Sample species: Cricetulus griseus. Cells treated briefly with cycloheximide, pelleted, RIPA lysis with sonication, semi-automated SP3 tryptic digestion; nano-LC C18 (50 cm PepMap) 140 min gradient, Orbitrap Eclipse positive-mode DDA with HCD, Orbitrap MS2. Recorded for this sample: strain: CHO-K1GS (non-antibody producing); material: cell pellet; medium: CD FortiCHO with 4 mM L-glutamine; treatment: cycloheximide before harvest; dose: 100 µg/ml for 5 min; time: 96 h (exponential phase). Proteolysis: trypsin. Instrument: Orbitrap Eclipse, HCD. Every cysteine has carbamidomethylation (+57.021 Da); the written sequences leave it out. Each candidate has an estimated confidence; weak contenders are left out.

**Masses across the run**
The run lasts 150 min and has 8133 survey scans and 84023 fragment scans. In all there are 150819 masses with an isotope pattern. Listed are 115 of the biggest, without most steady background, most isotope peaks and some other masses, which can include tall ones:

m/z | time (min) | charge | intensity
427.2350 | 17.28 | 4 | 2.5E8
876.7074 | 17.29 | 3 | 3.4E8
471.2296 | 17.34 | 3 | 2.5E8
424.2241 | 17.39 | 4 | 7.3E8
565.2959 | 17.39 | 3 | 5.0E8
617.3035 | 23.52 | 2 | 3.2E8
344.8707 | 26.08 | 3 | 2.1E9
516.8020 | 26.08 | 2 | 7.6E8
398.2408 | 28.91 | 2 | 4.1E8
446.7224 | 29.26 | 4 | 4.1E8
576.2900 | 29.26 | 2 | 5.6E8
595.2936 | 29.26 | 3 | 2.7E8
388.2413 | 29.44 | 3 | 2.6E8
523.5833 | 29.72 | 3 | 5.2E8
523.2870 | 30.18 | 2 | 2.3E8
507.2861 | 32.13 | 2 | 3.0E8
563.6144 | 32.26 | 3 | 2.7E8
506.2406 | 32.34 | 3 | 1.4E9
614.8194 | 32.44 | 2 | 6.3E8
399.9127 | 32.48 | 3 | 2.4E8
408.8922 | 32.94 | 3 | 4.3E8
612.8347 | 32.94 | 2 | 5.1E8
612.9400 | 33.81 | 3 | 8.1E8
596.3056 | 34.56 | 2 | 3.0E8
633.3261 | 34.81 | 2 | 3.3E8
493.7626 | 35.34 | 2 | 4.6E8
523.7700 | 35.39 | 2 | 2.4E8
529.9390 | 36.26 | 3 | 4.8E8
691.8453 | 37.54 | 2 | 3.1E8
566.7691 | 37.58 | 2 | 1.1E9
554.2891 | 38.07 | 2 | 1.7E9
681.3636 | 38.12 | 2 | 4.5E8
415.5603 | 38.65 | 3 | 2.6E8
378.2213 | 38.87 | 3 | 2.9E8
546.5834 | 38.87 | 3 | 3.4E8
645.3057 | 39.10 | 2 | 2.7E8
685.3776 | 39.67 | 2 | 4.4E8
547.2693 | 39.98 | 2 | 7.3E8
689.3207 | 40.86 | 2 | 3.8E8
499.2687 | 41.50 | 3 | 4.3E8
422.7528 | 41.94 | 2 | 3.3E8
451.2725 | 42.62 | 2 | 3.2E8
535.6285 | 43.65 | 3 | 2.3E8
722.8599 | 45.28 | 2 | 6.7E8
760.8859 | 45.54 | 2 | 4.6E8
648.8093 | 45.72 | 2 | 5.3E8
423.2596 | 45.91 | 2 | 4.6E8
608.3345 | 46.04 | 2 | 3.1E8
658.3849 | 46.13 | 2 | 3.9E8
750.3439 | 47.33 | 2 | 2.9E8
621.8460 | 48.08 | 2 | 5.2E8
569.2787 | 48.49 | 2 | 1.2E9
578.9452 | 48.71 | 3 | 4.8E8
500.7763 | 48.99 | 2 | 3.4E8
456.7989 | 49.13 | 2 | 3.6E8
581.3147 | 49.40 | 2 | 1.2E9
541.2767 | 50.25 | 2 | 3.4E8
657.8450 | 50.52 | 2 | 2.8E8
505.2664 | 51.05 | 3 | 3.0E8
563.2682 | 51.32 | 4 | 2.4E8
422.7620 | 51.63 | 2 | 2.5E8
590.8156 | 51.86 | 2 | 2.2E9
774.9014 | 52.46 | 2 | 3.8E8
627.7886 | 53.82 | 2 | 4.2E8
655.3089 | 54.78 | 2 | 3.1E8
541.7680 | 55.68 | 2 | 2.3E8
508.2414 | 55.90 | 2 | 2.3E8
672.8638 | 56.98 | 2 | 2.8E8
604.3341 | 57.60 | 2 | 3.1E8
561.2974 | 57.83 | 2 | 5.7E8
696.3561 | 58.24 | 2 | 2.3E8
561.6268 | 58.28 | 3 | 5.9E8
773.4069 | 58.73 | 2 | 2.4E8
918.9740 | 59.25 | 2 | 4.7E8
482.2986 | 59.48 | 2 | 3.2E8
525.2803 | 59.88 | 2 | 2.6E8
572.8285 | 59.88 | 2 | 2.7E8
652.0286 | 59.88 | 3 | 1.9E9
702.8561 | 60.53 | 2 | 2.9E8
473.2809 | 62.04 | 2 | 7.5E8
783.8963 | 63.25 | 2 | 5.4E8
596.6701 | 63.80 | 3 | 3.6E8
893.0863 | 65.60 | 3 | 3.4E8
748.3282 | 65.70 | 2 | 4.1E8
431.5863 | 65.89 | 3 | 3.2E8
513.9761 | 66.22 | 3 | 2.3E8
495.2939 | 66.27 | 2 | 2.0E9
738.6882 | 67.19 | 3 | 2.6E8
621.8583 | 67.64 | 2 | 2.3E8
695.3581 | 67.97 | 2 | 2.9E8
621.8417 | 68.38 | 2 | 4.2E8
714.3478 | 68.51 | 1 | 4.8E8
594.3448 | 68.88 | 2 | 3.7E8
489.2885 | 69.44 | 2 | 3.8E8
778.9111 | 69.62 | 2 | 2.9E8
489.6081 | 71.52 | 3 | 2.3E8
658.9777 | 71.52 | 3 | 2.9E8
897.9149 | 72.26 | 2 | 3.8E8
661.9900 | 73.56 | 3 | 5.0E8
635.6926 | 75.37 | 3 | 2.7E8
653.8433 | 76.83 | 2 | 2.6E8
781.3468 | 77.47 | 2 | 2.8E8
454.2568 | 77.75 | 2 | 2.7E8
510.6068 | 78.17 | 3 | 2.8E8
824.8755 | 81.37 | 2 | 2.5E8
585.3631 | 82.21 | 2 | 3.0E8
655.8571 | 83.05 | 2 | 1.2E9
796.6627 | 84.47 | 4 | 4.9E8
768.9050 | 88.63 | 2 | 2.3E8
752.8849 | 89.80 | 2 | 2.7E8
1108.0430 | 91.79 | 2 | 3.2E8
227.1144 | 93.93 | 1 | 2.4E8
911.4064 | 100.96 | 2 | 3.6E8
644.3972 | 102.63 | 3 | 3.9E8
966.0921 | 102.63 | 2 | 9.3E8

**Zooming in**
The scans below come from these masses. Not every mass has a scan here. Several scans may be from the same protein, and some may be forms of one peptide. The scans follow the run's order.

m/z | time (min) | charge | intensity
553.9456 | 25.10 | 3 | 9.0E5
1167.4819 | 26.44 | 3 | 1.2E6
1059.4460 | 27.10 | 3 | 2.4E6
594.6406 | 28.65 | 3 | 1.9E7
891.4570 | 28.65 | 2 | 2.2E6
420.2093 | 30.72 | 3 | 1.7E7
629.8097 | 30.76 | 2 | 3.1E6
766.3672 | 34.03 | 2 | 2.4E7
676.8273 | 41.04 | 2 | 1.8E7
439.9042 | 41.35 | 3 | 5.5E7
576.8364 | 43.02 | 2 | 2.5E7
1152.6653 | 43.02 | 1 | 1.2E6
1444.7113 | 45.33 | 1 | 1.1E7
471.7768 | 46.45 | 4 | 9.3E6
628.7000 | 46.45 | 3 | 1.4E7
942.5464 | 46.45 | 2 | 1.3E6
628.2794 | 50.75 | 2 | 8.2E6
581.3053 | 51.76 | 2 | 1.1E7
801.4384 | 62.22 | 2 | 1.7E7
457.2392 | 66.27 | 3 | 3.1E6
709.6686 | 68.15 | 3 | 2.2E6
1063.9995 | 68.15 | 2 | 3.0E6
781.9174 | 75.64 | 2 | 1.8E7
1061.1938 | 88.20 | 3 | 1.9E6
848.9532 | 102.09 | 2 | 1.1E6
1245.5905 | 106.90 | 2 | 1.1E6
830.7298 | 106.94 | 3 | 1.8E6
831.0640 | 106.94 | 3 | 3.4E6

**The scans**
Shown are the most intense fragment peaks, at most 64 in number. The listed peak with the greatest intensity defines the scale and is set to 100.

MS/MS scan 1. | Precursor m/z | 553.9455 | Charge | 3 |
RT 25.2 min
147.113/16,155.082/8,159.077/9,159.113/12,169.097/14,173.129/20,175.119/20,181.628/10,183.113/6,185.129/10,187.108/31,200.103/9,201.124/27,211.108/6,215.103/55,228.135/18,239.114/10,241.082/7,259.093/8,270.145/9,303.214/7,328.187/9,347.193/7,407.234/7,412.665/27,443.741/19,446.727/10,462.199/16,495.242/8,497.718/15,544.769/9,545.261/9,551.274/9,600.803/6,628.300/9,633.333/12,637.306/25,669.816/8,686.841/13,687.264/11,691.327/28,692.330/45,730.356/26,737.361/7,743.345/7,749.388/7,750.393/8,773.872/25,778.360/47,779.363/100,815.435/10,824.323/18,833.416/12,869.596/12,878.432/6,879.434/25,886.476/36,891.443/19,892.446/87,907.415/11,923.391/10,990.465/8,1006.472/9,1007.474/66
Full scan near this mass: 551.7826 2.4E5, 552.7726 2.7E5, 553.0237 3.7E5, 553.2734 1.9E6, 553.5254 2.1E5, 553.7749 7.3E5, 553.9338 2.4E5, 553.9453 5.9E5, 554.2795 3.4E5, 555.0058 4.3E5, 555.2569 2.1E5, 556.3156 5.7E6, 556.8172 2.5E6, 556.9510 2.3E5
Ion assignments:
147.113,y1
303.214,y2
633.333,y5
886.476,y8
443.741,y8++
637.306,y11++
686.841,y12++
730.356,y13++
773.872,y14++
201.124,b2
628.300,y11-H2O++
183.113,b2-H2O
270.145,b3-H2O
173.129,a2
Plausible peptides:
- LSSVEEEPGVSQDRK 99%
Source protein: 3-hydroxy-3-methylglutaryl-coenzyme A reductase (HMGCR, P00347)
Likely co-fragmented peptide: VDLSSEQAEK, charge 2, m/z 553.27; its peaks: b2 215.103, b3 328.187, y3 347.193, y6 691.327, y7 778.360, y8 891.443, y9 1006.472

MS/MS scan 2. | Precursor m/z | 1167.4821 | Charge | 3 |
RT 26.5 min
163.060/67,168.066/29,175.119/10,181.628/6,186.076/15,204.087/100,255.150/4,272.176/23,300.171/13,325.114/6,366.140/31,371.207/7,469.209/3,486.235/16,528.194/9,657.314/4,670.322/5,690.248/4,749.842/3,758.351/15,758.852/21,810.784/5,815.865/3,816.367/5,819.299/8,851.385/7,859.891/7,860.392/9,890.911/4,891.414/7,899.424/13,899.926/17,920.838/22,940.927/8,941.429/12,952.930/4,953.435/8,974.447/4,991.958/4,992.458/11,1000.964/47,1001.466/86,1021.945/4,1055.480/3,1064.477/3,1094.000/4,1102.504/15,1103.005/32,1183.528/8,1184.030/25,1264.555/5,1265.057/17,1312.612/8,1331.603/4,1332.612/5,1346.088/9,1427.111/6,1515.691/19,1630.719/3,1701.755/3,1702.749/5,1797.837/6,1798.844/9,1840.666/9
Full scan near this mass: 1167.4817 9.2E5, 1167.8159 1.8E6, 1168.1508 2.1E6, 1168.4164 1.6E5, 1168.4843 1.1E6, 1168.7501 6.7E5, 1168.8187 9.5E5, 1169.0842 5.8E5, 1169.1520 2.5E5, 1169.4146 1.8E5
Ion assignments:
1312.612,y12
749.842,y14++
300.171,b2
371.207,b3
486.235,b4
670.322,b6
272.176,a2
168.066,ox HexNAc-2H2O
186.076,ox HexNAc-H2O
204.087,ox HexNAc
366.140,ox HexHexNAc
528.194,ox Hex2HexNAc
899.424,Y0++
1000.964,Y1++
1102.504,Y2++
1183.528,Y3++
1264.555,Y4++
1797.837,Y0
899.926,Y0++ 13C
1001.466,Y1++ 13C
1103.005,Y2++ 13C
1798.844,Y0 13C
Plausible peptides:
- WIADPSPQN[Glycan:HexNAc2Hex8]STTEHSK 90%
Source protein: 3-hydroxy-3-methylglutaryl-coenzyme A reductase (HMGCR, P00347)

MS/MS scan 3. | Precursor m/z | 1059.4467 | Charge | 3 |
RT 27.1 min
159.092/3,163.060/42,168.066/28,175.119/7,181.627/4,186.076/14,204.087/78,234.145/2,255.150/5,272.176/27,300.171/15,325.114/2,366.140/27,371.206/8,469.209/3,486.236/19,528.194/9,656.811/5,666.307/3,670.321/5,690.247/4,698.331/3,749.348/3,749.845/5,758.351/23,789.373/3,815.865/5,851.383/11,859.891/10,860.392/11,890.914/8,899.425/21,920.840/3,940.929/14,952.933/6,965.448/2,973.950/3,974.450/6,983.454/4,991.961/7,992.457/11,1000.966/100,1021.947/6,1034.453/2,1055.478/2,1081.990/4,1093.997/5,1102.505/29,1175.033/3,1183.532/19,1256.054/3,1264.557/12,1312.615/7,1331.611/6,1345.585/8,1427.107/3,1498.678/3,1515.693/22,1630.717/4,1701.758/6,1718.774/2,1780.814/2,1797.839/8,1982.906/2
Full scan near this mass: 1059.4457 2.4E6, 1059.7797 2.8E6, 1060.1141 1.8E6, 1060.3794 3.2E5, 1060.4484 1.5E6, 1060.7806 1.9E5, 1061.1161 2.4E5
Ion assignments:
234.145,y2
789.373,y7
1312.615,y12
656.811,y12++
1498.678,y14
749.845,y14++
300.171,b2
371.206,b3
486.236,b4
670.321,b6
992.457,b9-NH3
272.176,a2
168.066,ox HexNAc-2H2O
186.076,ox HexNAc-H2O
204.087,ox HexNAc
366.140,ox HexHexNAc
528.194,ox Hex2HexNAc
899.425,Y0++
1000.966,Y1++
1102.505,Y2++
1183.532,Y3++
1264.557,Y4++
1345.585,Y5++
1797.839,Y0
159.092,imm. W
Plausible peptides:
- WIADPSPQN[Glycan:HexNAc2Hex6]STTEHSK 90%
Source protein: 3-hydroxy-3-methylglutaryl-coenzyme A reductase (HMGCR, P00347)

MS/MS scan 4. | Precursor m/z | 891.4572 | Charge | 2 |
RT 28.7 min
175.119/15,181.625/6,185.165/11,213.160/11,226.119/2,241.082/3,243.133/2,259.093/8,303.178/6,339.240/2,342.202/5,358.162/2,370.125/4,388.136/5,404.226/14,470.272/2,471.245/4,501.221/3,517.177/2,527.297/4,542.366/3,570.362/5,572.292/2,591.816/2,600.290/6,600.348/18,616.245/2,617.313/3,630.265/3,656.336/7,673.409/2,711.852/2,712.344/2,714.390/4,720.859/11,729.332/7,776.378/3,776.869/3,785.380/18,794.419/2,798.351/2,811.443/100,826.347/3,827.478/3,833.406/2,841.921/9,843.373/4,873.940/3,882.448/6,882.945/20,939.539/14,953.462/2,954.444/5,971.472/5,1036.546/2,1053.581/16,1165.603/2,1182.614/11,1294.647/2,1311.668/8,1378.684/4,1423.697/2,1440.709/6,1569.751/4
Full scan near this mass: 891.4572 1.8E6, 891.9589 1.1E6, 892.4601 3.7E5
Ion assignments:
175.119,y1
303.178,y2
404.226,y3
600.348,y5
714.390,y6
811.443,y7
939.539,y8
470.272,y8++
1053.581,y9
527.297,y9++
1182.614,y10
591.816,y10++
1311.668,y11
656.336,y11++
1440.709,y12
720.859,y12++
1569.751,y13
785.380,y13++
841.921,y14++
213.160,b2
342.202,b3
471.245,b4
600.290,b5
729.332,b6
843.373,b7
971.472,b8
1378.684,b12
794.419,y7-NH3
1036.546,y9-NH3
1165.603,y10-NH3
1294.647,y11-NH3
711.852,y12-H2O++
712.344,y12-NH3++
776.378,y13-H2O++
776.869,y13-NH3++
833.406,y14-NH3++
826.347,b7-NH3
953.462,b8-H2O
954.444,b8-NH3
185.165,a2
572.292,a5
882.448,parent-H2O++
882.945,parent-NH3++
241.082,internal-EE-H2O
243.133,internal-LE
259.093,internal-EE
370.125,internal-EEE-H2O
388.136,internal-EEE
501.221,internal-LEEE
517.177,internal-EEEE
Plausible peptides:
- VLEEEENKPNPVTQR 99%
Source protein: 3-hydroxy-3-methylglutaryl-coenzyme A reductase (HMGCR, P00347)

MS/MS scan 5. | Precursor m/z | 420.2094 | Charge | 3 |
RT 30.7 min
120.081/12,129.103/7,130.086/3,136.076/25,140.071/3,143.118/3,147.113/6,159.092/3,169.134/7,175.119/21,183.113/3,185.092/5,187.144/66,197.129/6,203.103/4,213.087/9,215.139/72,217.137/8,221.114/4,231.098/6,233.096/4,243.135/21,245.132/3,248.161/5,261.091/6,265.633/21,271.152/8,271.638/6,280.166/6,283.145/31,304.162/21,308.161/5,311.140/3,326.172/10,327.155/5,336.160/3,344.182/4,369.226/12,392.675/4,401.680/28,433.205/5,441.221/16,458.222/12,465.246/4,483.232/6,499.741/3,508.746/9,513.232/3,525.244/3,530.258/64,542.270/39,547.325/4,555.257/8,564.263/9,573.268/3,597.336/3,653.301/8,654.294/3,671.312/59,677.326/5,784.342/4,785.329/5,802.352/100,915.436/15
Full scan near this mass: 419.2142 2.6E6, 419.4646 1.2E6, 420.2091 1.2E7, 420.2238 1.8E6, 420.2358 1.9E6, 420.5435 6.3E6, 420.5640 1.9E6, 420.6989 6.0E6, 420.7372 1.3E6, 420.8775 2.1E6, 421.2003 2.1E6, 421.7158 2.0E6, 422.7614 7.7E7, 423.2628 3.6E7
Ion assignments:
175.119,y1
304.162,y2
441.221,y3
221.114,y3++
542.270,y4
271.638,y4++
671.312,y5
336.160,y5++
802.352,y6
401.680,y6++
915.436,y7
458.222,y7++
508.746,y8++
573.268,y9++
243.135,b2
344.182,b3
525.244,y4-NH3
653.301,y5-H2O
327.155,y5-H2O++
784.342,y6-H2O
785.329,y6-NH3
392.675,y6-H2O++
499.741,y8-H2O++
564.263,y9-H2O++
326.172,b3-H2O
215.139,a2
203.103,internal-ET-CO
213.087,internal-ET-H2O
217.137,internal-LM-CO
231.098,internal-ET
233.096,internal-ME-CO
245.132,internal-LM
261.091,internal-ME
Plausible peptides:
- LETLMETHER 99%
Source protein: 3-hydroxy-3-methylglutaryl-coenzyme A reductase (HMGCR, P00347)

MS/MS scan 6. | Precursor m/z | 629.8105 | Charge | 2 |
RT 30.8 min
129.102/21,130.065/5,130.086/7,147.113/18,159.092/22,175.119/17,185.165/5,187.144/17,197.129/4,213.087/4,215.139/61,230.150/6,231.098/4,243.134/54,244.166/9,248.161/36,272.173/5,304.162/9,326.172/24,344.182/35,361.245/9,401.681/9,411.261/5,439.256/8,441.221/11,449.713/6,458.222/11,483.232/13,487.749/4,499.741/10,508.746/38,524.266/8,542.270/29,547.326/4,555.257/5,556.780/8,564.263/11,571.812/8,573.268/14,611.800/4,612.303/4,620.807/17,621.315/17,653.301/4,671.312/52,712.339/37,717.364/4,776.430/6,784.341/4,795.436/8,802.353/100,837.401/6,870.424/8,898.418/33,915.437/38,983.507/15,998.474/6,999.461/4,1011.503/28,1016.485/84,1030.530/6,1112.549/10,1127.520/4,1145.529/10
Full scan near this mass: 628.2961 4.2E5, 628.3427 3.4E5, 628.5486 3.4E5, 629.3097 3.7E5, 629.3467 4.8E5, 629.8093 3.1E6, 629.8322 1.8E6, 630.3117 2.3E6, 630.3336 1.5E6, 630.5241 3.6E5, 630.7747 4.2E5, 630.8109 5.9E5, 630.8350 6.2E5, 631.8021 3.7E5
The same neutral mass as scan 5, in a different charge state and at about the same time. The peaks in common include that scan's y4, y5, y6, y6++, y7, y7++, y8++ and y9++.
Ion assignments:
175.119,y1
304.162,y2
441.221,y3
542.270,y4
671.312,y5
802.353,y6
401.681,y6++
915.437,y7
458.222,y7++
1016.485,y8
508.746,y8++
1145.529,y9
573.268,y9++
243.134,b2
344.182,b3
653.301,y5-H2O
784.341,y6-H2O
898.418,y7-NH3
449.713,y7-NH3++
998.474,y8-H2O
999.461,y8-NH3
499.741,y8-H2O++
1127.520,y9-H2O
564.263,y9-H2O++
326.172,b3-H2O
439.256,b4-H2O
215.139,a2
620.807,parent-H2O++
213.087,internal-ET-H2O
231.098,internal-ET
Plausible peptides:
- LETLMETHER 99%
Source protein: 3-hydroxy-3-methylglutaryl-coenzyme A reductase (HMGCR, P00347)

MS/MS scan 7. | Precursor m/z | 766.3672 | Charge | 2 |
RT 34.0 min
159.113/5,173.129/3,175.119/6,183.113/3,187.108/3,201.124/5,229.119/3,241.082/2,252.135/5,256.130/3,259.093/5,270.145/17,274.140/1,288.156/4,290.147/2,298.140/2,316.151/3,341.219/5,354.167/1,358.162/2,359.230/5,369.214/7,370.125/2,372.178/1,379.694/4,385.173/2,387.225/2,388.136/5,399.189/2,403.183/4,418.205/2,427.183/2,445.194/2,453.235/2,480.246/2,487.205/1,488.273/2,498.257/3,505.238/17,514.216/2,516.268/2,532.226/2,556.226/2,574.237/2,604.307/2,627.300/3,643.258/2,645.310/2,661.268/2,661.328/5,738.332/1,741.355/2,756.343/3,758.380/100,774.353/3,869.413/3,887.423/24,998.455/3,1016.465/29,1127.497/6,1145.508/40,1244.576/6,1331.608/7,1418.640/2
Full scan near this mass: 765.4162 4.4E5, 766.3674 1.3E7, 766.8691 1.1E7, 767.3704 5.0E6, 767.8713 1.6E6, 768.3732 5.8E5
Relative to scan 1, this peptide measures about 128.09 Da lighter. Recurring here: that scan's b2. Shifted by that mass, divided by the ion's charge: that scan's y2 to 175.119 (y1 here), y5 to 505.238 (y4 here), y8 to 758.380 (y7 here), y8++ to 379.694 (y7++ here).
Ion assignments:
175.119,y1
290.147,y2
418.205,y3
505.238,y4
604.307,y5
661.328,y6
758.380,y7
379.694,y7++
887.423,y8
1016.465,y9
1145.508,y10
1244.576,y11
1331.608,y12
1418.640,y13
201.124,b2
288.156,b3
387.225,b4
516.268,b5
645.310,b6
774.353,b7
741.355,y7-NH3
869.413,y8-H2O
998.455,y9-H2O
1127.497,y10-H2O
183.113,b2-H2O
270.145,b3-H2O
369.214,b4-H2O
498.257,b5-H2O
627.300,b6-H2O
756.343,b7-H2O
173.129,a2
359.230,a4
488.273,a5
159.113,internal-SV-CO
187.108,internal-SV
229.119,internal-VE
241.082,internal-EE-H2O
256.130,internal-SSV-H2O
259.093,internal-EE
274.140,internal-SSV
298.140,internal-SVE-H2O
316.151,internal-SVE
358.162,internal-VEE
370.125,internal-EEE-H2O
388.136,internal-EEE
403.183,internal-SSVE
445.194,internal-SVEE
487.205,internal-VEEE
Plausible peptides:
- LSSVEEEPGVSQDR 99%
Source protein: 3-hydroxy-3-methylglutaryl-coenzyme A reductase (HMGCR, P00347)

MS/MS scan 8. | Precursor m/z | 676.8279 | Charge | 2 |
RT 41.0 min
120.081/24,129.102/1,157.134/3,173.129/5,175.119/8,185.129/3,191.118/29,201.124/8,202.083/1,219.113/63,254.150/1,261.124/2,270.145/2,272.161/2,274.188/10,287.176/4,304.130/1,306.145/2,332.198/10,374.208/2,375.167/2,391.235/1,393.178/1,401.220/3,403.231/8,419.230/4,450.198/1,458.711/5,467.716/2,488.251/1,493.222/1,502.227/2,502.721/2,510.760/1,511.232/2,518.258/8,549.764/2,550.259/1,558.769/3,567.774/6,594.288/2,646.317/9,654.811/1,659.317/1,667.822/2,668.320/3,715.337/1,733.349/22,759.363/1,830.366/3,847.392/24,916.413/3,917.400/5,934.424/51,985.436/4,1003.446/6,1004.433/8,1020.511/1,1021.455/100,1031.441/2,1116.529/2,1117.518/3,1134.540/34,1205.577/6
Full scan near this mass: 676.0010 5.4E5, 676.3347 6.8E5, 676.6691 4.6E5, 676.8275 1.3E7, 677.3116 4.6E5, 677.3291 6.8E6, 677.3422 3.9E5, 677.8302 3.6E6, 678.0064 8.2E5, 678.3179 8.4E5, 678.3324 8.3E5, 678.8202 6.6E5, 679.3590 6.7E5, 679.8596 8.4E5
Ion assignments:
175.119,y1
274.188,y2
403.231,y3
518.258,y4
646.317,y5
733.349,y6
847.392,y7
934.424,y8
467.716,y8++
1021.455,y9
511.232,y9++
1134.540,y10
567.774,y10++
1205.577,y11
219.113,b2
332.198,b3
419.230,b4
715.337,y6-H2O
830.366,y7-NH3
916.413,y8-H2O
917.400,y8-NH3
458.711,y8-H2O++
1003.446,y9-H2O
1004.433,y9-NH3
502.227,y9-H2O++
502.721,y9-NH3++
1116.529,y10-H2O
1117.518,y10-NH3
558.769,y10-H2O++
594.288,y11-H2O++
401.220,b4-H2O
488.251,b5-H2O
191.118,a2
391.235,a4
667.822,parent-H2O++
668.320,parent-NH3++
157.134,internal-AL-CO
173.129,internal-LS-CO
185.129,internal-AL
201.124,internal-LS
202.083,internal-SN
254.150,internal-ALS-H2O
272.161,internal-ALS
120.081,imm. F
Plausible peptides:
- FALSSNSQDEVR 99%
Source protein: 3-hydroxy-3-methylglutaryl-coenzyme A reductase (HMGCR, P00347)

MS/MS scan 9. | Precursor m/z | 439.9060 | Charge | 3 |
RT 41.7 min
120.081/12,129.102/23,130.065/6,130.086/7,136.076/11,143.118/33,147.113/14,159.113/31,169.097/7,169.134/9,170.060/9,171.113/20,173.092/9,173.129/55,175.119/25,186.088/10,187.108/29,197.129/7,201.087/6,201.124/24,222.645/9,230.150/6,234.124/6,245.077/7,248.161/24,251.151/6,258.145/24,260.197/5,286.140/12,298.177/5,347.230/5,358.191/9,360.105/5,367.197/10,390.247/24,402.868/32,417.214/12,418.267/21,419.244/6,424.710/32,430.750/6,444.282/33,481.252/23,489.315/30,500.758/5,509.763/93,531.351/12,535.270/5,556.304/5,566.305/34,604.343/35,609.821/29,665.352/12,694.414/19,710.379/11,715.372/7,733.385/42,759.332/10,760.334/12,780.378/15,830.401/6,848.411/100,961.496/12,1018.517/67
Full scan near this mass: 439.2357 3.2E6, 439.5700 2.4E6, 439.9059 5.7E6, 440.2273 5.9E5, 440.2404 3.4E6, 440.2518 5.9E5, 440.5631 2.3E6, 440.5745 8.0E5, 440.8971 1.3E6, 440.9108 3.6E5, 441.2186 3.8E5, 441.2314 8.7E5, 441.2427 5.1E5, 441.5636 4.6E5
Ion assignments:
175.119,y1
390.247,y3
489.315,y4
604.343,y5
733.385,y6
367.197,y6++
848.411,y7
424.710,y7++
961.496,y8
481.252,y8++
1018.517,y9
509.763,y9++
566.305,y10++
609.821,y11++
187.108,b2
715.372,y6-H2O
358.191,y6-H2O++
830.401,y7-H2O
500.758,y9-H2O++
169.097,b2-H2O
159.113,a2
143.118,internal-LG-CO
171.113,internal-LG
173.129,internal-SL-CO
201.124,internal-SL
245.077,internal-DE
258.145,internal-SLG
286.140,internal-GLD
360.105,internal-DED
Plausible peptides:
- VSLGLDEDVSKR 99%
Source protein: 3-hydroxy-3-methylglutaryl-coenzyme A reductase (HMGCR, P00347)

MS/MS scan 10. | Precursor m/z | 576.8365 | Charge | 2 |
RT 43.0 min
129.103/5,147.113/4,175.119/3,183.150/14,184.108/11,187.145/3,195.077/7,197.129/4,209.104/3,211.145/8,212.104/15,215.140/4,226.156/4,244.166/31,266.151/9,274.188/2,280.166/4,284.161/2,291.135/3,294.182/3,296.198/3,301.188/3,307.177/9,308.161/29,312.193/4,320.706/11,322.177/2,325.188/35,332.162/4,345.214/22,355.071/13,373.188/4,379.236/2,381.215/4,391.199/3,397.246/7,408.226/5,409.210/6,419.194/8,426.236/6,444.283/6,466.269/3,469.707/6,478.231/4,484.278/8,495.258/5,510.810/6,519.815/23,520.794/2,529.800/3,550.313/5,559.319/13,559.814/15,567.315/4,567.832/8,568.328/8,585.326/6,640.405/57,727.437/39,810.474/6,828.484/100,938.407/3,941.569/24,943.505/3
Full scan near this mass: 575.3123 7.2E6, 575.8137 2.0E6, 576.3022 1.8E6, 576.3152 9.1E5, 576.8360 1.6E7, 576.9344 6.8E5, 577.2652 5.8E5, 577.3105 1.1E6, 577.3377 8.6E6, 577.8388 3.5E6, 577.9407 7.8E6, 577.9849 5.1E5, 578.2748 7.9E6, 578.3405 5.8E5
Ion assignments:
147.113,y1
244.166,y2
345.214,y3
444.283,y4
640.405,y6
320.706,y6++
727.437,y7
828.484,y8
941.569,y9
519.815,y10++
212.104,b2
325.188,b3
426.236,b4
129.103,y1-H2O
226.156,y2-H2O
312.193,y6-NH3++
810.474,y8-H2O
510.810,y10-H2O++
195.077,b2-NH3
307.177,b3-H2O
308.161,b3-NH3
408.226,b4-H2O
409.210,b4-NH3
495.258,b5-H2O
184.108,a2
567.832,parent-H2O++
568.328,parent-NH3++
183.150,internal-PI-CO
187.145,internal-IT-CO
197.129,internal-PV
211.145,internal-PI
215.140,internal-IT
266.151,internal-SPV-H2O
284.161,internal-SPV
296.198,internal-PVV
397.246,internal-PVVT
Plausible peptides:
- NPITSPVVTPK 99%
Source protein: 3-hydroxy-3-methylglutaryl-coenzyme A reductase (HMGCR, P00347)

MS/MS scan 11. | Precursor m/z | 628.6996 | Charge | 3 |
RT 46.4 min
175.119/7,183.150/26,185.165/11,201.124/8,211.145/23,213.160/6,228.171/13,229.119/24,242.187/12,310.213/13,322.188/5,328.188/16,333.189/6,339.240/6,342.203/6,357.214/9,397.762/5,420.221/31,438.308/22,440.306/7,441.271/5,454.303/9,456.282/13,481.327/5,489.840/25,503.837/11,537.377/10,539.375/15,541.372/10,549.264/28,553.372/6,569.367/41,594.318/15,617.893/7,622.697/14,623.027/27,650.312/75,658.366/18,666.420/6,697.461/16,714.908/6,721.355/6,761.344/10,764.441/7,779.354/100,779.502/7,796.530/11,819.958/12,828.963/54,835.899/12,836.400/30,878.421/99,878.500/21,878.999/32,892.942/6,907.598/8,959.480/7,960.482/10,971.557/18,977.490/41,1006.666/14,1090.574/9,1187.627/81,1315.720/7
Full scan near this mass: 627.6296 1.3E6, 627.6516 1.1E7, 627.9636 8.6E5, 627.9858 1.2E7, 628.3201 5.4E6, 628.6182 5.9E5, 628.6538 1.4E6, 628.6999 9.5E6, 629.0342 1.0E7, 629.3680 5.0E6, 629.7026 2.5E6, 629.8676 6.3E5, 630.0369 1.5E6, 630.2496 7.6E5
Ion assignments:
175.119,y1
333.189,y3
420.221,y4
549.264,y5
650.312,y6
779.354,y7
878.421,y8
977.490,y9
1090.574,y10
1187.627,y11
594.318,y11++
1315.720,y12
658.366,y12++
714.908,y13++
764.441,y14++
828.963,y15++
878.500,y16++
228.171,b2
357.214,b3
456.282,b4
569.367,b5
697.461,b6
397.762,b7++
907.598,b8
454.303,b8++
1006.666,b9
503.837,b9++
553.372,b10++
617.893,b11++
761.344,y7-H2O
959.480,y9-H2O
819.958,y15-H2O++
211.145,b2-NH3
541.372,a5
622.697,parent-H2O+++
623.027,parent-NH3+++
185.165,internal-VI-CO
201.124,internal-VE-CO
213.160,internal-VI
229.119,internal-VE
242.187,internal-IK
310.213,internal-PLV
328.188,internal-VEV
339.240,internal-IKP
342.203,internal-EVI
438.308,internal-VIKP
441.271,internal-VEVI
878.999,y16++ 13C
Plausible peptides:
- KVEVIKPLVVETESASR 99%
Source protein: 3-hydroxy-3-methylglutaryl-coenzyme A reductase (HMGCR, P00347)

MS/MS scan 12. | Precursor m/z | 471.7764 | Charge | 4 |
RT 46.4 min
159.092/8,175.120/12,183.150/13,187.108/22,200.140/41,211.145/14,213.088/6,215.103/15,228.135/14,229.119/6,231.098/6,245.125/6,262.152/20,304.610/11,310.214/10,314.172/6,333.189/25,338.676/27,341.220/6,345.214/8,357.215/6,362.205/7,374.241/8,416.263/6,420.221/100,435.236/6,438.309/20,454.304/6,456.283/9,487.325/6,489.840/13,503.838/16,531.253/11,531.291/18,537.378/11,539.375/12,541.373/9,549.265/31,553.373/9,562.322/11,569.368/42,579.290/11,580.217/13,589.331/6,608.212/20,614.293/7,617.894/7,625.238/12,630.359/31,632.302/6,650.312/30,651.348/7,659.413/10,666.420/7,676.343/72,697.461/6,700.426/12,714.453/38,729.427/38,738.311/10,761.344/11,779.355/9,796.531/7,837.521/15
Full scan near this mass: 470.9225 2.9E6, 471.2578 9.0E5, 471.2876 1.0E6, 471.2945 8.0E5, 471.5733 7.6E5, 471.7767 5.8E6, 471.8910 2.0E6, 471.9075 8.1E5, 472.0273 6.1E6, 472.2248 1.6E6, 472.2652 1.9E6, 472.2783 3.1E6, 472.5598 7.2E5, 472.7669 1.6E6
The same neutral mass as scan 11, at another charge and at about the same time. The peaks in common include scan 11's b10++, b11++, y1, y3, y4, y5, y6 and y7.
Ion assignments:
175.120,y1
262.152,y2
333.189,y3
420.221,y4
549.265,y5
650.312,y6
779.355,y7
357.215,b3
456.283,b4
569.368,b5
697.461,b6
454.304,b8++
503.838,b9++
553.373,b10++
617.894,b11++
245.125,y2-NH3
531.253,y5-H2O
632.302,y6-H2O
761.344,y7-H2O
211.145,b2-NH3
659.413,b12-H2O++
541.373,a5
310.214,internal-PLV
438.309,internal-VIKP
Plausible peptides:
- KVEVIKPLVVETESASR 99%
Source protein: 3-hydroxy-3-methylglutaryl-coenzyme A reductase (HMGCR, P00347)
Likely co-fragmented peptide: DVVVDIQR, charge 2, m/z 472.27; its peaks: b2 215.103, b3 314.172, y3 416.263, y4 531.291, y5 630.359, y6 729.427

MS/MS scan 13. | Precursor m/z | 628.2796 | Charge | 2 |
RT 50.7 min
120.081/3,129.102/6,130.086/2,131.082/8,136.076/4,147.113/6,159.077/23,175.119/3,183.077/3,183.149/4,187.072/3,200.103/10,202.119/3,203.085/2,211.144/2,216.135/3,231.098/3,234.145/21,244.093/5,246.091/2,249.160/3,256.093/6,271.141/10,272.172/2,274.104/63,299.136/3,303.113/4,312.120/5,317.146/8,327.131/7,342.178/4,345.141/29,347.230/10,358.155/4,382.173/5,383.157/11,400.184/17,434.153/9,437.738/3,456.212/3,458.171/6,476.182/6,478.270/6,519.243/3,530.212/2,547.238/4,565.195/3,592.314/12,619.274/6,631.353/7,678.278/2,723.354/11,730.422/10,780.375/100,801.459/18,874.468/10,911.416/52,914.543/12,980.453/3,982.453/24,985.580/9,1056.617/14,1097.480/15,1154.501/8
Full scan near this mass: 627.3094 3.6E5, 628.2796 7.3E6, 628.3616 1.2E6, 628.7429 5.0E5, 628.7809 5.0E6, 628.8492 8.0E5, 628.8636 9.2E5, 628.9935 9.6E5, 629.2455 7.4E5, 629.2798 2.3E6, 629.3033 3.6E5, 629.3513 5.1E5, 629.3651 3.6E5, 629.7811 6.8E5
Ion assignments:
147.113,y1
234.145,y2
347.230,y3
478.270,y4
592.314,y5
723.354,y6
780.375,y7
911.416,y8
456.212,y8++
982.453,y9
1097.480,y10
1154.501,y11
159.077,b2
274.104,b3
345.141,b4
476.182,b5
129.102,y1-H2O
130.086,y1-NH3
216.135,y2-H2O
256.093,b3-H2O
327.131,b4-H2O
458.171,b5-H2O
131.082,a2
317.146,a4
619.274,parent-H2O++
187.072,internal-DA
203.085,internal-AM
244.093,internal-GDA
246.091,internal-MN
303.113,internal-GMN
434.153,internal-MGMN
Plausible peptides:
- TGDAMGMNMISK 99%
Source protein: 3-hydroxy-3-methylglutaryl-coenzyme A reductase (HMGCR, P00347)
Likely co-fragmented peptide: AQAALAVNISAAR, charge 2, m/z 628.36; its peaks: y1 175.119, b2 200.103, b3 271.141, b4 342.178, y6 631.353, y7 730.422, y8 801.459, y9 914.543, y10 985.580, y11 1056.617

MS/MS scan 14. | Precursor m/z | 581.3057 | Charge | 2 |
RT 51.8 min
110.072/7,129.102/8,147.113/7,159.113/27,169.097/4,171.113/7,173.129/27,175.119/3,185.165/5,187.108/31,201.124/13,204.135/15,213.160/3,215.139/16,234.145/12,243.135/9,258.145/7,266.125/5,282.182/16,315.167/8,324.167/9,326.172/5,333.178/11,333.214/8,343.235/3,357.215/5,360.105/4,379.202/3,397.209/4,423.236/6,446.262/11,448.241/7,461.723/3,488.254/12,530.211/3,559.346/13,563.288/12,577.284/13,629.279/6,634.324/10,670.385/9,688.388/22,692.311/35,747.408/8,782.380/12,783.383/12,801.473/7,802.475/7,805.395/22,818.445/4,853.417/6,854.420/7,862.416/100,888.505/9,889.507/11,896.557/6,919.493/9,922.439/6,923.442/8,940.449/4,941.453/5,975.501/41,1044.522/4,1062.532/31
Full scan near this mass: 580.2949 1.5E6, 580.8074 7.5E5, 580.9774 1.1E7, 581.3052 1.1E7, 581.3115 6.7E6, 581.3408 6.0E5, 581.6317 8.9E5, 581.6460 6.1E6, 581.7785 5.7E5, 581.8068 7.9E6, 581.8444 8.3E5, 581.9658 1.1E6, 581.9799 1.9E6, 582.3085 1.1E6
Relative to scan 9, the neutral mass is about 156.10 Da lighter. Recurring here: scan 9's b2. Moved by the same mass: scan 9's y3 to 234.145 (y2 here), y4 to 333.214 (y3 here), y5 to 448.241 (y4 here), y6 to 577.284 (y5 here), y7 to 692.311 (y6 here).
Ion assignments:
147.113,y1
234.145,y2
333.214,y3
448.241,y4
577.284,y5
692.311,y6
805.395,y7
862.416,y8
975.501,y9
488.254,y9++
1062.532,y10
187.108,b2
357.215,b4
129.102,y1-H2O
1044.522,y10-H2O
169.097,b2-H2O
282.182,b3-H2O
159.113,a2
171.113,internal-LG
173.129,internal-SL-CO
201.124,internal-SL
258.145,internal-SLG
360.105,internal-DED
Plausible peptides:
- VSLGLDEDVSK 99%
Source protein: 3-hydroxy-3-methylglutaryl-coenzyme A reductase (HMGCR, P00347)
Likely co-fragmented peptide: VSHVSTGGGASLELLEGK, charge 3, m/z 580.98; its peaks: y2 204.135, b3 324.167, y3 333.178, b4 423.236, y4 446.262, y5 559.346, y6 688.388, b9 782.380, y7 801.473, b10 853.417, y8 888.505, b11 940.449

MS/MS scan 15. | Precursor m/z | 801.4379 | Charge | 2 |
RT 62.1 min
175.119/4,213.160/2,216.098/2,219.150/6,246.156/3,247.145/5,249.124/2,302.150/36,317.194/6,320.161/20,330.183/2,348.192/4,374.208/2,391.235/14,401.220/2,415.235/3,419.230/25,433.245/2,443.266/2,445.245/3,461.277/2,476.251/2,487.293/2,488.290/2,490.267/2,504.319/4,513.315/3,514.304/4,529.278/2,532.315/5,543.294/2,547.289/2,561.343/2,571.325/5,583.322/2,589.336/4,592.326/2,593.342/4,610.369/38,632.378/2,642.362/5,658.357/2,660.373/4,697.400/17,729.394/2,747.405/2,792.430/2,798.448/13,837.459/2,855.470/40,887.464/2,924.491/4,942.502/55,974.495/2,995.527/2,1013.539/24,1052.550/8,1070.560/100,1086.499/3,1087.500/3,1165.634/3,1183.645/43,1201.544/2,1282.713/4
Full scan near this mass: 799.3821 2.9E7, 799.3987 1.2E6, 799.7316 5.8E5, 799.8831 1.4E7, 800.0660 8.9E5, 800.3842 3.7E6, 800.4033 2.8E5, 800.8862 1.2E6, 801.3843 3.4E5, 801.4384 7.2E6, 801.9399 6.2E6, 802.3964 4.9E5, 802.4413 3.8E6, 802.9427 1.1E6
Ion assignments:
175.119,y1
246.156,y2
317.194,y3
513.315,y5
610.369,y6
697.400,y7
798.448,y8
855.470,y9
942.502,y10
1013.539,y11
1070.560,y12
1183.645,y13
592.326,y13++
1282.713,y14
320.161,b3
419.230,b4
532.315,b5
589.336,b6
660.373,b7
747.405,b8
593.342,y6-NH3
837.459,y9-H2O
924.491,y10-H2O
995.527,y11-H2O
1052.550,y12-H2O
1165.634,y13-H2O
583.322,y13-H2O++
302.150,b3-H2O
401.220,b4-H2O
514.304,b5-H2O
571.325,b6-H2O
642.362,b7-H2O
729.394,b8-H2O
887.464,b10-H2O
974.495,b11-H2O
391.235,a4
504.319,a5
561.343,a6
632.378,a7
792.430,parent-H2O++
213.160,internal-VL
216.098,internal-GAS
219.150,internal-FV-CO
247.145,internal-FV
249.124,internal-TF
330.183,internal-TFV-H2O
348.192,internal-TFV
461.277,internal-TFVL
Plausible peptides:
- ATFVLGASGTSPPVAAR 99%
Source protein: 3-hydroxy-3-methylglutaryl-coenzyme A reductase (HMGCR, P00347)

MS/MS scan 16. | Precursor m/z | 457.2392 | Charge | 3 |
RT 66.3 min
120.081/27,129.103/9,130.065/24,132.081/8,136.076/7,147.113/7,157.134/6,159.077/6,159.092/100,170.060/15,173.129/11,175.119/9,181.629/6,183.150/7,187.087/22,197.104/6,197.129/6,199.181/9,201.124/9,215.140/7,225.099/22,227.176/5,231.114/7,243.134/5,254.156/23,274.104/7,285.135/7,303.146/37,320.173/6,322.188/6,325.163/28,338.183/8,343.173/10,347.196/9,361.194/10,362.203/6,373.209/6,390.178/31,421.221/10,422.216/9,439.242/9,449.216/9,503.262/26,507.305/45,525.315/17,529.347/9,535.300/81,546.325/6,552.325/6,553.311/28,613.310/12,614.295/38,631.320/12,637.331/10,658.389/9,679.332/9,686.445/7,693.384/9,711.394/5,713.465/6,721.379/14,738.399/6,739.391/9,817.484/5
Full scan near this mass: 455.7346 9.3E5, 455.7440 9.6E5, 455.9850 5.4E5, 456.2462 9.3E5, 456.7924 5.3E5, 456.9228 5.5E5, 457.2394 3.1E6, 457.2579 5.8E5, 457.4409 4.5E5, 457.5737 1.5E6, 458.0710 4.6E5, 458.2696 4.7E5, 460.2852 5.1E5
Ion assignments:
303.146,y2
390.178,y3
503.262,y4
631.320,y5
343.173,b3
553.311,b5
739.391,b6
285.135,y2-H2O
613.310,y5-H2O
614.295,y5-NH3
325.163,b3-H2O
422.216,b4-H2O
535.300,b5-H2O
721.379,b6-H2O
361.194,b6-H2O++
159.077,a2
525.315,a5
711.394,a6
173.129,internal-LS-CO
197.104,internal-SH-CO
201.124,internal-LS
225.099,internal-SH
320.173,internal-LSH-H2O
338.183,internal-LSH
120.081,imm. F
159.092,imm. W
Plausible peptides:
- EGRPIWQLSHF 99%
Source protein: 3-hydroxy-3-methylglutaryl-coenzyme A reductase (HMGCR, P00347)

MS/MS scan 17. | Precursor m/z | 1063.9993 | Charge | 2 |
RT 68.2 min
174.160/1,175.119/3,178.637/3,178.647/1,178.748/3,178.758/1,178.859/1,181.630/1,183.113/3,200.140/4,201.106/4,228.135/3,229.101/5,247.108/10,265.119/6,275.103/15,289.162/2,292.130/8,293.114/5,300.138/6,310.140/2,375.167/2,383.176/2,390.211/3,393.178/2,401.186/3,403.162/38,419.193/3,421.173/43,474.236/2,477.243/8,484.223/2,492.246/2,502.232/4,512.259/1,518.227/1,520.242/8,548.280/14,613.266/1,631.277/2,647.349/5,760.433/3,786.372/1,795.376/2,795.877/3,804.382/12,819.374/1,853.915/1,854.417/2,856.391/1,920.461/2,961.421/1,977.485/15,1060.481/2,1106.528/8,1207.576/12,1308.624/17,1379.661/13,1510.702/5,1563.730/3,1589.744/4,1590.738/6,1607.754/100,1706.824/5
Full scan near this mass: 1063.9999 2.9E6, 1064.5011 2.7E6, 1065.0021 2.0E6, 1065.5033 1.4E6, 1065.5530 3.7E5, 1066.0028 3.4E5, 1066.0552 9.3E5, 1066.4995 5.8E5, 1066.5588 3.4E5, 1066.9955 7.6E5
Ion assignments:
175.119,y1
289.162,y2
390.211,y3
477.243,y4
548.280,y5
647.349,y6
760.433,y7
920.461,y8
977.485,y9
1106.528,y10
1207.576,y11
1308.624,y12
1379.661,y13
1510.702,y14
1607.754,y15
804.382,y15++
1706.824,y16
853.915,y16++
293.114,b2
421.173,b3
520.242,b4
819.374,b7
1589.744,y15-H2O
1590.738,y15-NH3
795.376,y15-H2O++
275.103,b2-H2O
403.162,b3-H2O
502.232,b4-H2O
265.119,a2
393.178,a3
492.246,a4
200.140,internal-QV-CO
201.106,internal-PM-CO
228.135,internal-QV
229.101,internal-PM
292.130,internal-YQ
300.138,internal-PMA
401.186,internal-PMAT
631.277,internal-PMATTE
795.877,y15-H2O++ 13C
854.417,y16++ 13C
Plausible peptides:
- EYQVPMATTEGCLVASTNR 99%
Source protein: 3-hydroxy-3-methylglutaryl-coenzyme A reductase (HMGCR, P00347)

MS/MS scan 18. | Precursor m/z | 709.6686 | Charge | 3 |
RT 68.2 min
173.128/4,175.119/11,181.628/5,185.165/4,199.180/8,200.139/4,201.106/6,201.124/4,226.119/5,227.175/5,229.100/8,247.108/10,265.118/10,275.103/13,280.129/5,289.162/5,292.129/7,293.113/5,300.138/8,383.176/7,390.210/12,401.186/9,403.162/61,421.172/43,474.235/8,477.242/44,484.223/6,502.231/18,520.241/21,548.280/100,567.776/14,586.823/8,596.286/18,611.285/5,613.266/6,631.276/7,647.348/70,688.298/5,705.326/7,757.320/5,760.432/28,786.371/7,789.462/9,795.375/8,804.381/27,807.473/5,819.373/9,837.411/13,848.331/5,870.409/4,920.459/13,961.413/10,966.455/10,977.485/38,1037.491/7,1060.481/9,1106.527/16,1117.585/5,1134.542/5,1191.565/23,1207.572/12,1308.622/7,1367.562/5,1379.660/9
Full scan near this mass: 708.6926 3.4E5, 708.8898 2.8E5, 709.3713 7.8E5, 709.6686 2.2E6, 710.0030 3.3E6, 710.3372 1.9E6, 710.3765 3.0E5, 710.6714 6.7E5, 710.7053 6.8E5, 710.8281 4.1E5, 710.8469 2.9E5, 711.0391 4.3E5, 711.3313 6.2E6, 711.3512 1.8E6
The same neutral mass as scan 17, in a different charge state and at about the same time. The peaks in common include scan 17's y7, y8, y9, y10, y11, y12, y13 and y15++.
Ion assignments:
175.119,y1
289.162,y2
390.210,y3
477.242,y4
548.280,y5
647.348,y6
760.432,y7
920.459,y8
977.485,y9
1106.527,y10
1207.572,y11
1308.622,y12
1379.660,y13
804.381,y15++
293.113,b2
421.172,b3
520.241,b4
819.373,b7
1367.562,b12
795.375,y15-H2O++
275.103,b2-H2O
403.162,b3-H2O
502.231,b4-H2O
265.118,a2
201.106,internal-PM-CO
229.100,internal-PM
292.129,internal-YQ
300.138,internal-PMA
401.186,internal-PMAT
631.276,internal-PMATTE
Plausible peptides:
- EYQVPMATTEGCLVASTNR 99%
Source protein: 3-hydroxy-3-methylglutaryl-coenzyme A reductase (HMGCR, P00347)

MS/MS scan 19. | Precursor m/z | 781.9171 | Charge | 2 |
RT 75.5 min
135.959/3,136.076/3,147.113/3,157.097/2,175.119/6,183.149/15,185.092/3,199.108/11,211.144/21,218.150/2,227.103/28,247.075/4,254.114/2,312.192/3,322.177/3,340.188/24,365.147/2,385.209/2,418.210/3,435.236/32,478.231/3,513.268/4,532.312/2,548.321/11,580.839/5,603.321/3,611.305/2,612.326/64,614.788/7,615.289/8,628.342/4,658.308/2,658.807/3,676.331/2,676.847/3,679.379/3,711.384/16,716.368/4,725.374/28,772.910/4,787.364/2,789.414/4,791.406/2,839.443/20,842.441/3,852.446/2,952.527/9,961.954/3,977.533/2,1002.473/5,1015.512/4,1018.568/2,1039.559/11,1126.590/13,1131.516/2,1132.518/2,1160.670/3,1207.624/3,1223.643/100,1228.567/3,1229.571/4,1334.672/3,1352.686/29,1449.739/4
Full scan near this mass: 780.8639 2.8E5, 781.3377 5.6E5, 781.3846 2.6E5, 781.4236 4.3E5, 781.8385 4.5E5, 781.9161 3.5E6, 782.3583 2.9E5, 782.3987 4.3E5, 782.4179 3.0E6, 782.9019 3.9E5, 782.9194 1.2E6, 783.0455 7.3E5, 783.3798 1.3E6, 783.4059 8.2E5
Ion assignments:
175.119,y1
435.236,y3
548.321,y4
711.384,y5
839.443,y6
952.527,y7
1039.559,y8
1126.590,y9
1223.643,y10
612.326,y10++
1352.686,y11
676.847,y11++
1449.739,y12
725.374,y12++
211.144,b2
340.188,b3
611.305,b6
852.446,b8
1015.512,b9
418.210,y3-NH3
603.321,y10-H2O++
1334.672,y11-H2O
716.368,y12-H2O++
322.177,b3-H2O
183.149,a2
312.192,a3
772.910,parent-H2O++
157.097,internal-PS-CO
185.092,internal-PS
199.108,internal-PE-CO
227.103,internal-PE
385.209,internal-PSSL
513.268,internal-PSSLQ
676.331,internal-PSSLQY
136.076,imm. Y
Plausible peptides:
- LPEPSSLQYLPYR 99%
Source protein: 3-hydroxy-3-methylglutaryl-coenzyme A reductase (HMGCR, P00347)
Likely co-fragmented peptide: MDSPECYFNSLAK, charge 2, m/z 781.34; its peaks: y1 147.113, y2 218.150, b2 247.075, y5 532.312, y6 679.379, y7 842.441, y8 1002.473, y9 1131.516, y10 1228.567

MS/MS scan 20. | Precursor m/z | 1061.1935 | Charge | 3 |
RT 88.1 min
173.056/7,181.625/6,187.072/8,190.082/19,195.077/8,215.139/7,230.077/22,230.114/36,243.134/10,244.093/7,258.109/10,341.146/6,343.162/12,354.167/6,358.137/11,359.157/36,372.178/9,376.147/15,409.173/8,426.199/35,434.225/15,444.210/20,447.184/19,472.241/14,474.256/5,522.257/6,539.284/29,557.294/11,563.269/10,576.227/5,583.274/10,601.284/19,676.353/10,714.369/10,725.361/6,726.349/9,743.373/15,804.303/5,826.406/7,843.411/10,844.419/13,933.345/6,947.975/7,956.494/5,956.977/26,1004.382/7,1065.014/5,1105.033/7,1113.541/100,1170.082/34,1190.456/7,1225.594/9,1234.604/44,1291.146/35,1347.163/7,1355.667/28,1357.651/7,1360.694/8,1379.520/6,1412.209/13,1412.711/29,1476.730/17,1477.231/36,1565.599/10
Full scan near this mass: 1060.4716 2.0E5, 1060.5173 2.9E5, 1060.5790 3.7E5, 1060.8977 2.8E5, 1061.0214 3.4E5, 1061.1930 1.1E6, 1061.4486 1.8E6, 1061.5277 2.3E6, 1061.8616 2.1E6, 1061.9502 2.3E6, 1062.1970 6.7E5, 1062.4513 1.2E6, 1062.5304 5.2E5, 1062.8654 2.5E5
Ion assignments:
434.225,y4
563.269,y5
676.353,y6
956.977,y16++
1065.014,y18++
1113.541,y19++
1170.082,y20++
1234.604,y21++
1291.146,y22++
1355.667,y23++
1412.209,y24++
1476.730,y25++
230.114,b2
359.157,b3
472.241,b4
601.284,b5
714.369,b6
843.411,b7
956.494,b8
947.975,y16-H2O++
1105.033,y19-NH3++
1225.594,y21-H2O++
1347.163,y23-NH3++
341.146,b3-H2O
583.274,b5-H2O
215.139,internal-EL-CO
243.134,internal-EL
244.093,internal-NE
258.109,internal-QE
354.167,internal-ELE-H2O
372.178,internal-ELE
1412.711,y24++ 13C
1477.231,y25++ 13C
Plausible peptides:
- TQELEIELPSEPRPNEECLQILESAEK 90%
Source protein: 3-hydroxy-3-methylglutaryl-coenzyme A reductase (HMGCR, P00347)
Likely co-fragmented peptide: DNLTLWTSDQQDEEAGEGN, charge 2, m/z 1061.45; its peaks: y2 190.082, b2 230.077, b3 343.162, y4 376.147, b4 444.210, y5 447.184, b5 557.294, y6 576.227, b6 743.373, b7 844.419, y13 1379.520, y14 1565.599

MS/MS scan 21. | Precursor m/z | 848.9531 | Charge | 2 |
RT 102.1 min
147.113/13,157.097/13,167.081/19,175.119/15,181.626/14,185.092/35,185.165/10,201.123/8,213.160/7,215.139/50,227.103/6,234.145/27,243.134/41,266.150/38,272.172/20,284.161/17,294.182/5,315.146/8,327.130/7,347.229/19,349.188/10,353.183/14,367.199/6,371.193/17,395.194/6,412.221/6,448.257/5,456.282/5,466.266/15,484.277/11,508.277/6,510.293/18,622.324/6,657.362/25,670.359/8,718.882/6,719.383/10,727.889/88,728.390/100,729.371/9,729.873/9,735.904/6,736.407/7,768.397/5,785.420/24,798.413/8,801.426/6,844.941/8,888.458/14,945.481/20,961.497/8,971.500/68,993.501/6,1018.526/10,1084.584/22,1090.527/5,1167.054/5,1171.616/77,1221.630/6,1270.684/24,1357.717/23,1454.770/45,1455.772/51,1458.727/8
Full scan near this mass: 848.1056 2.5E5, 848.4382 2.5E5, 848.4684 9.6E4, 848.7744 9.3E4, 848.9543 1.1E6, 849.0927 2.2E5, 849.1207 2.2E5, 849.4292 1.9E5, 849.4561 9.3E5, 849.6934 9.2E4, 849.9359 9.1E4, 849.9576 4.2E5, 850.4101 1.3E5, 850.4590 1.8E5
Ion assignments:
147.113,y1
234.145,y2
347.229,y3
510.293,y4
657.362,y5
785.420,y6
971.500,y7
1084.584,y8
1171.616,y9
1270.684,y10
1357.717,y11
1454.770,y12
727.889,y12++
243.134,b2
768.397,y6-NH3
670.359,y11-H2O++
718.882,y12-H2O++
508.277,b5-H2O
215.139,a2
157.097,internal-PS-CO
167.081,internal-PS-H2O
185.092,internal-PS
201.123,internal-SL
227.103,internal-EP
266.150,internal-PSV-H2O
284.161,internal-PSV
315.146,internal-WQ
371.193,internal-PSVS
484.277,internal-PSVSL
728.390,y12++ 13C
1455.772,y12 13C
Plausible peptides:
- IEPSVSLWQFYLSK 99%
Source protein: 3-hydroxy-3-methylglutaryl-coenzyme A reductase (HMGCR, P00347)

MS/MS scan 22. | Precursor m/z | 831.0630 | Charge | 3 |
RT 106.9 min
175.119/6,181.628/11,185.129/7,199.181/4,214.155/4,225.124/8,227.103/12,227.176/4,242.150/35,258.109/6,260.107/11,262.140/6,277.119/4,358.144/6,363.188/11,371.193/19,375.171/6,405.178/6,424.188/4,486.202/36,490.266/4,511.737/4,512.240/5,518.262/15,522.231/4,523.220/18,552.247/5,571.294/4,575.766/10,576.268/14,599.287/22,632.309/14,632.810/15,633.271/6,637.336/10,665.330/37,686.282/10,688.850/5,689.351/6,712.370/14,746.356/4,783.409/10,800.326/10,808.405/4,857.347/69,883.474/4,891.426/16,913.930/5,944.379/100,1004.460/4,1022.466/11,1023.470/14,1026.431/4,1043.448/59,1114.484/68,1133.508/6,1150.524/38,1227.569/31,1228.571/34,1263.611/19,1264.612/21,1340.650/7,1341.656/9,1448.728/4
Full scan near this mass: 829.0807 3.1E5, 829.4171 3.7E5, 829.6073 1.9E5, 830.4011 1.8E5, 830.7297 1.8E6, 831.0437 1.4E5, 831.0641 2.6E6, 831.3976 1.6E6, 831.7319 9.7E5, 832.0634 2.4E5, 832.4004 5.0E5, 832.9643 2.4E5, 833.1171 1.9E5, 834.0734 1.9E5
Ion assignments:
262.140,y2
363.188,y3
523.220,y4
686.282,y5
800.326,y6
857.347,y7
944.379,y8
1043.448,y9
522.231,y9++
1114.484,y10
1227.569,y11
1340.650,y12
242.150,b2
371.193,b3
518.262,b4
665.330,b5
891.426,b7
1022.466,b8
1150.524,b9
1263.611,b10
225.124,b2-NH3
1004.460,b8-H2O
1133.508,b9-NH3
214.155,a2
490.266,a4
637.336,a5
185.129,internal-LA
199.181,internal-IL-CO
227.103,internal-PE
227.176,internal-IL
258.109,internal-QE
260.107,internal-MQ
277.119,internal-EF
358.144,internal-PEM
405.178,internal-QEF
424.188,internal-EFF
486.202,internal-PEMQ
552.247,internal-QEFF
599.287,internal-PEMQI
712.370,internal-PEMQIL
1023.470,b8 13C
1228.571,y11 13C
1264.612,b10 13C
1341.656,y12 13C
Plausible peptides:
- LQEFFPEMQILAVSGNYCTDK isolated at M+1 99%
Source protein: 3-hydroxy-3-methylglutaryl-coenzyme A reductase (HMGCR, P00347)

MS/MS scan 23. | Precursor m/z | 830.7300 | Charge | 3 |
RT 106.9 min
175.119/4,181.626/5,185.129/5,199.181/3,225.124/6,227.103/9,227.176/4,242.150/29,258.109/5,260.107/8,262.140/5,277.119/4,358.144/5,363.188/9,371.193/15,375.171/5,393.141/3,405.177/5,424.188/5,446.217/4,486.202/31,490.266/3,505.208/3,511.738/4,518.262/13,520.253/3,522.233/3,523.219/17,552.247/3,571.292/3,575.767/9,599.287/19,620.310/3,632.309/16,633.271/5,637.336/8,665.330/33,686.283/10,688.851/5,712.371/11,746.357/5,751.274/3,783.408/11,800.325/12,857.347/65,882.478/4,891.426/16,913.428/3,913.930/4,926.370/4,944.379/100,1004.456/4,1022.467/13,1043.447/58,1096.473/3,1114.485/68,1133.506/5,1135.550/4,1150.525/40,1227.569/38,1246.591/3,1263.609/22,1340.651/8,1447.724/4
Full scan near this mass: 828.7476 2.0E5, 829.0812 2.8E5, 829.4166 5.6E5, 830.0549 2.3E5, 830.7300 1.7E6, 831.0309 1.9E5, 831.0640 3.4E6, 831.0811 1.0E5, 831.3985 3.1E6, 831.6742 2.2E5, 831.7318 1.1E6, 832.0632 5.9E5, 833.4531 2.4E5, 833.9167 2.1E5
Ion assignments:
262.140,y2
363.188,y3
523.219,y4
686.283,y5
800.325,y6
857.347,y7
944.379,y8
1043.447,y9
522.233,y9++
1114.485,y10
1227.569,y11
1340.651,y12
913.428,y16++
242.150,b2
371.193,b3
518.262,b4
665.330,b5
891.426,b7
1022.467,b8
1150.525,b9
1263.609,b10
1447.724,b12
505.208,y4-H2O
926.370,y8-H2O
1096.473,y10-H2O
225.124,b2-NH3
1004.456,b8-H2O
1133.506,b9-NH3
1246.591,b10-NH3
490.266,a4
637.336,a5
185.129,internal-LA
199.181,internal-IL-CO
227.103,internal-PE
227.176,internal-IL
258.109,internal-QE
260.107,internal-MQ
277.119,internal-EF
358.144,internal-PEM
405.177,internal-QEF
424.188,internal-EFF
486.202,internal-PEMQ
552.247,internal-QEFF
599.287,internal-PEMQI
712.371,internal-PEMQIL
913.930,y16++ 13C
Plausible peptides:
- LQEFFPEMQILAVSGNYCTDK 99%
Source protein: 3-hydroxy-3-methylglutaryl-coenzyme A reductase (HMGCR, P00347)

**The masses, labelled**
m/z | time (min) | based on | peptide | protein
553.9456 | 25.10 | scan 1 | LSSVEEEPGVSQDRK | HMGCR
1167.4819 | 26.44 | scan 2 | WIADPSPQN[Glycan:HexNAc2Hex8]STTEHSK | HMGCR
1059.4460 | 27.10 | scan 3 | WIADPSPQN[Glycan:HexNAc2Hex6]STTEHSK | HMGCR
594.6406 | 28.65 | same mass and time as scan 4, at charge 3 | VLEEEENKPNPVTQR | HMGCR
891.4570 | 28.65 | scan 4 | VLEEEENKPNPVTQR | HMGCR
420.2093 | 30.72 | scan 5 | LETLMETHER | HMGCR
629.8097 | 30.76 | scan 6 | LETLMETHER | HMGCR
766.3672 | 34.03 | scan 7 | LSSVEEEPGVSQDR | HMGCR
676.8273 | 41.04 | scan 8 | FALSSNSQDEVR | HMGCR
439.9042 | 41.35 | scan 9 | VSLGLDEDVSKR | HMGCR
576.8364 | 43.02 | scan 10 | NPITSPVVTPK | HMGCR
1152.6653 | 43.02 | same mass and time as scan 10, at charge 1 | NPITSPVVTPK | HMGCR
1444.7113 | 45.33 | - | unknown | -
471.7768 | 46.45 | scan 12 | KVEVIKPLVVETESASR | HMGCR
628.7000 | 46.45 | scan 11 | KVEVIKPLVVETESASR | HMGCR
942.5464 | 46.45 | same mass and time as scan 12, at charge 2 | KVEVIKPLVVETESASR | HMGCR
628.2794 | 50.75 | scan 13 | TGDAMGMNMISK | HMGCR
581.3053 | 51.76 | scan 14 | VSLGLDEDVSK | HMGCR
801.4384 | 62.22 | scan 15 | ATFVLGASGTSPPVAAR | HMGCR
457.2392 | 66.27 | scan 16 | EGRPIWQLSHF | HMGCR
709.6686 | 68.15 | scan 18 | EYQVPMATTEGCLVASTNR | HMGCR
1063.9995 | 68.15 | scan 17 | EYQVPMATTEGCLVASTNR | HMGCR
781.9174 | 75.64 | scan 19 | LPEPSSLQYLPYR | HMGCR
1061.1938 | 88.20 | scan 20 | TQELEIELPSEPRPNEECLQILESAEK | HMGCR
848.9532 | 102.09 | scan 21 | IEPSVSLWQFYLSK | HMGCR
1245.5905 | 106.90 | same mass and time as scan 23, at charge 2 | LQEFFPEMQILAVSGNYCTDK | HMGCR
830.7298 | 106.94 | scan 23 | LQEFFPEMQILAVSGNYCTDK | HMGCR
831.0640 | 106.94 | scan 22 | LQEFFPEMQILAVSGNYCTDK isolated at M+1 | HMGCR

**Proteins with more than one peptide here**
- Scans 1, 2, 3, 4, 5, 6, 7, 8, 9, 10, 11, 12, 13, 14, 15, 16, 17, 18, 19, 20, 21, 22 and 23: 18 peptides of 3-hydroxy-3-methylglutaryl-coenzyme A reductase (HMGCR, P00347). These scans cover residues 143-154, 228-238, 241-255, 273-314, 352-362, 382-456, 480-489, 502-514, 549-567, 650-661 and 670-690 of its 887 residues.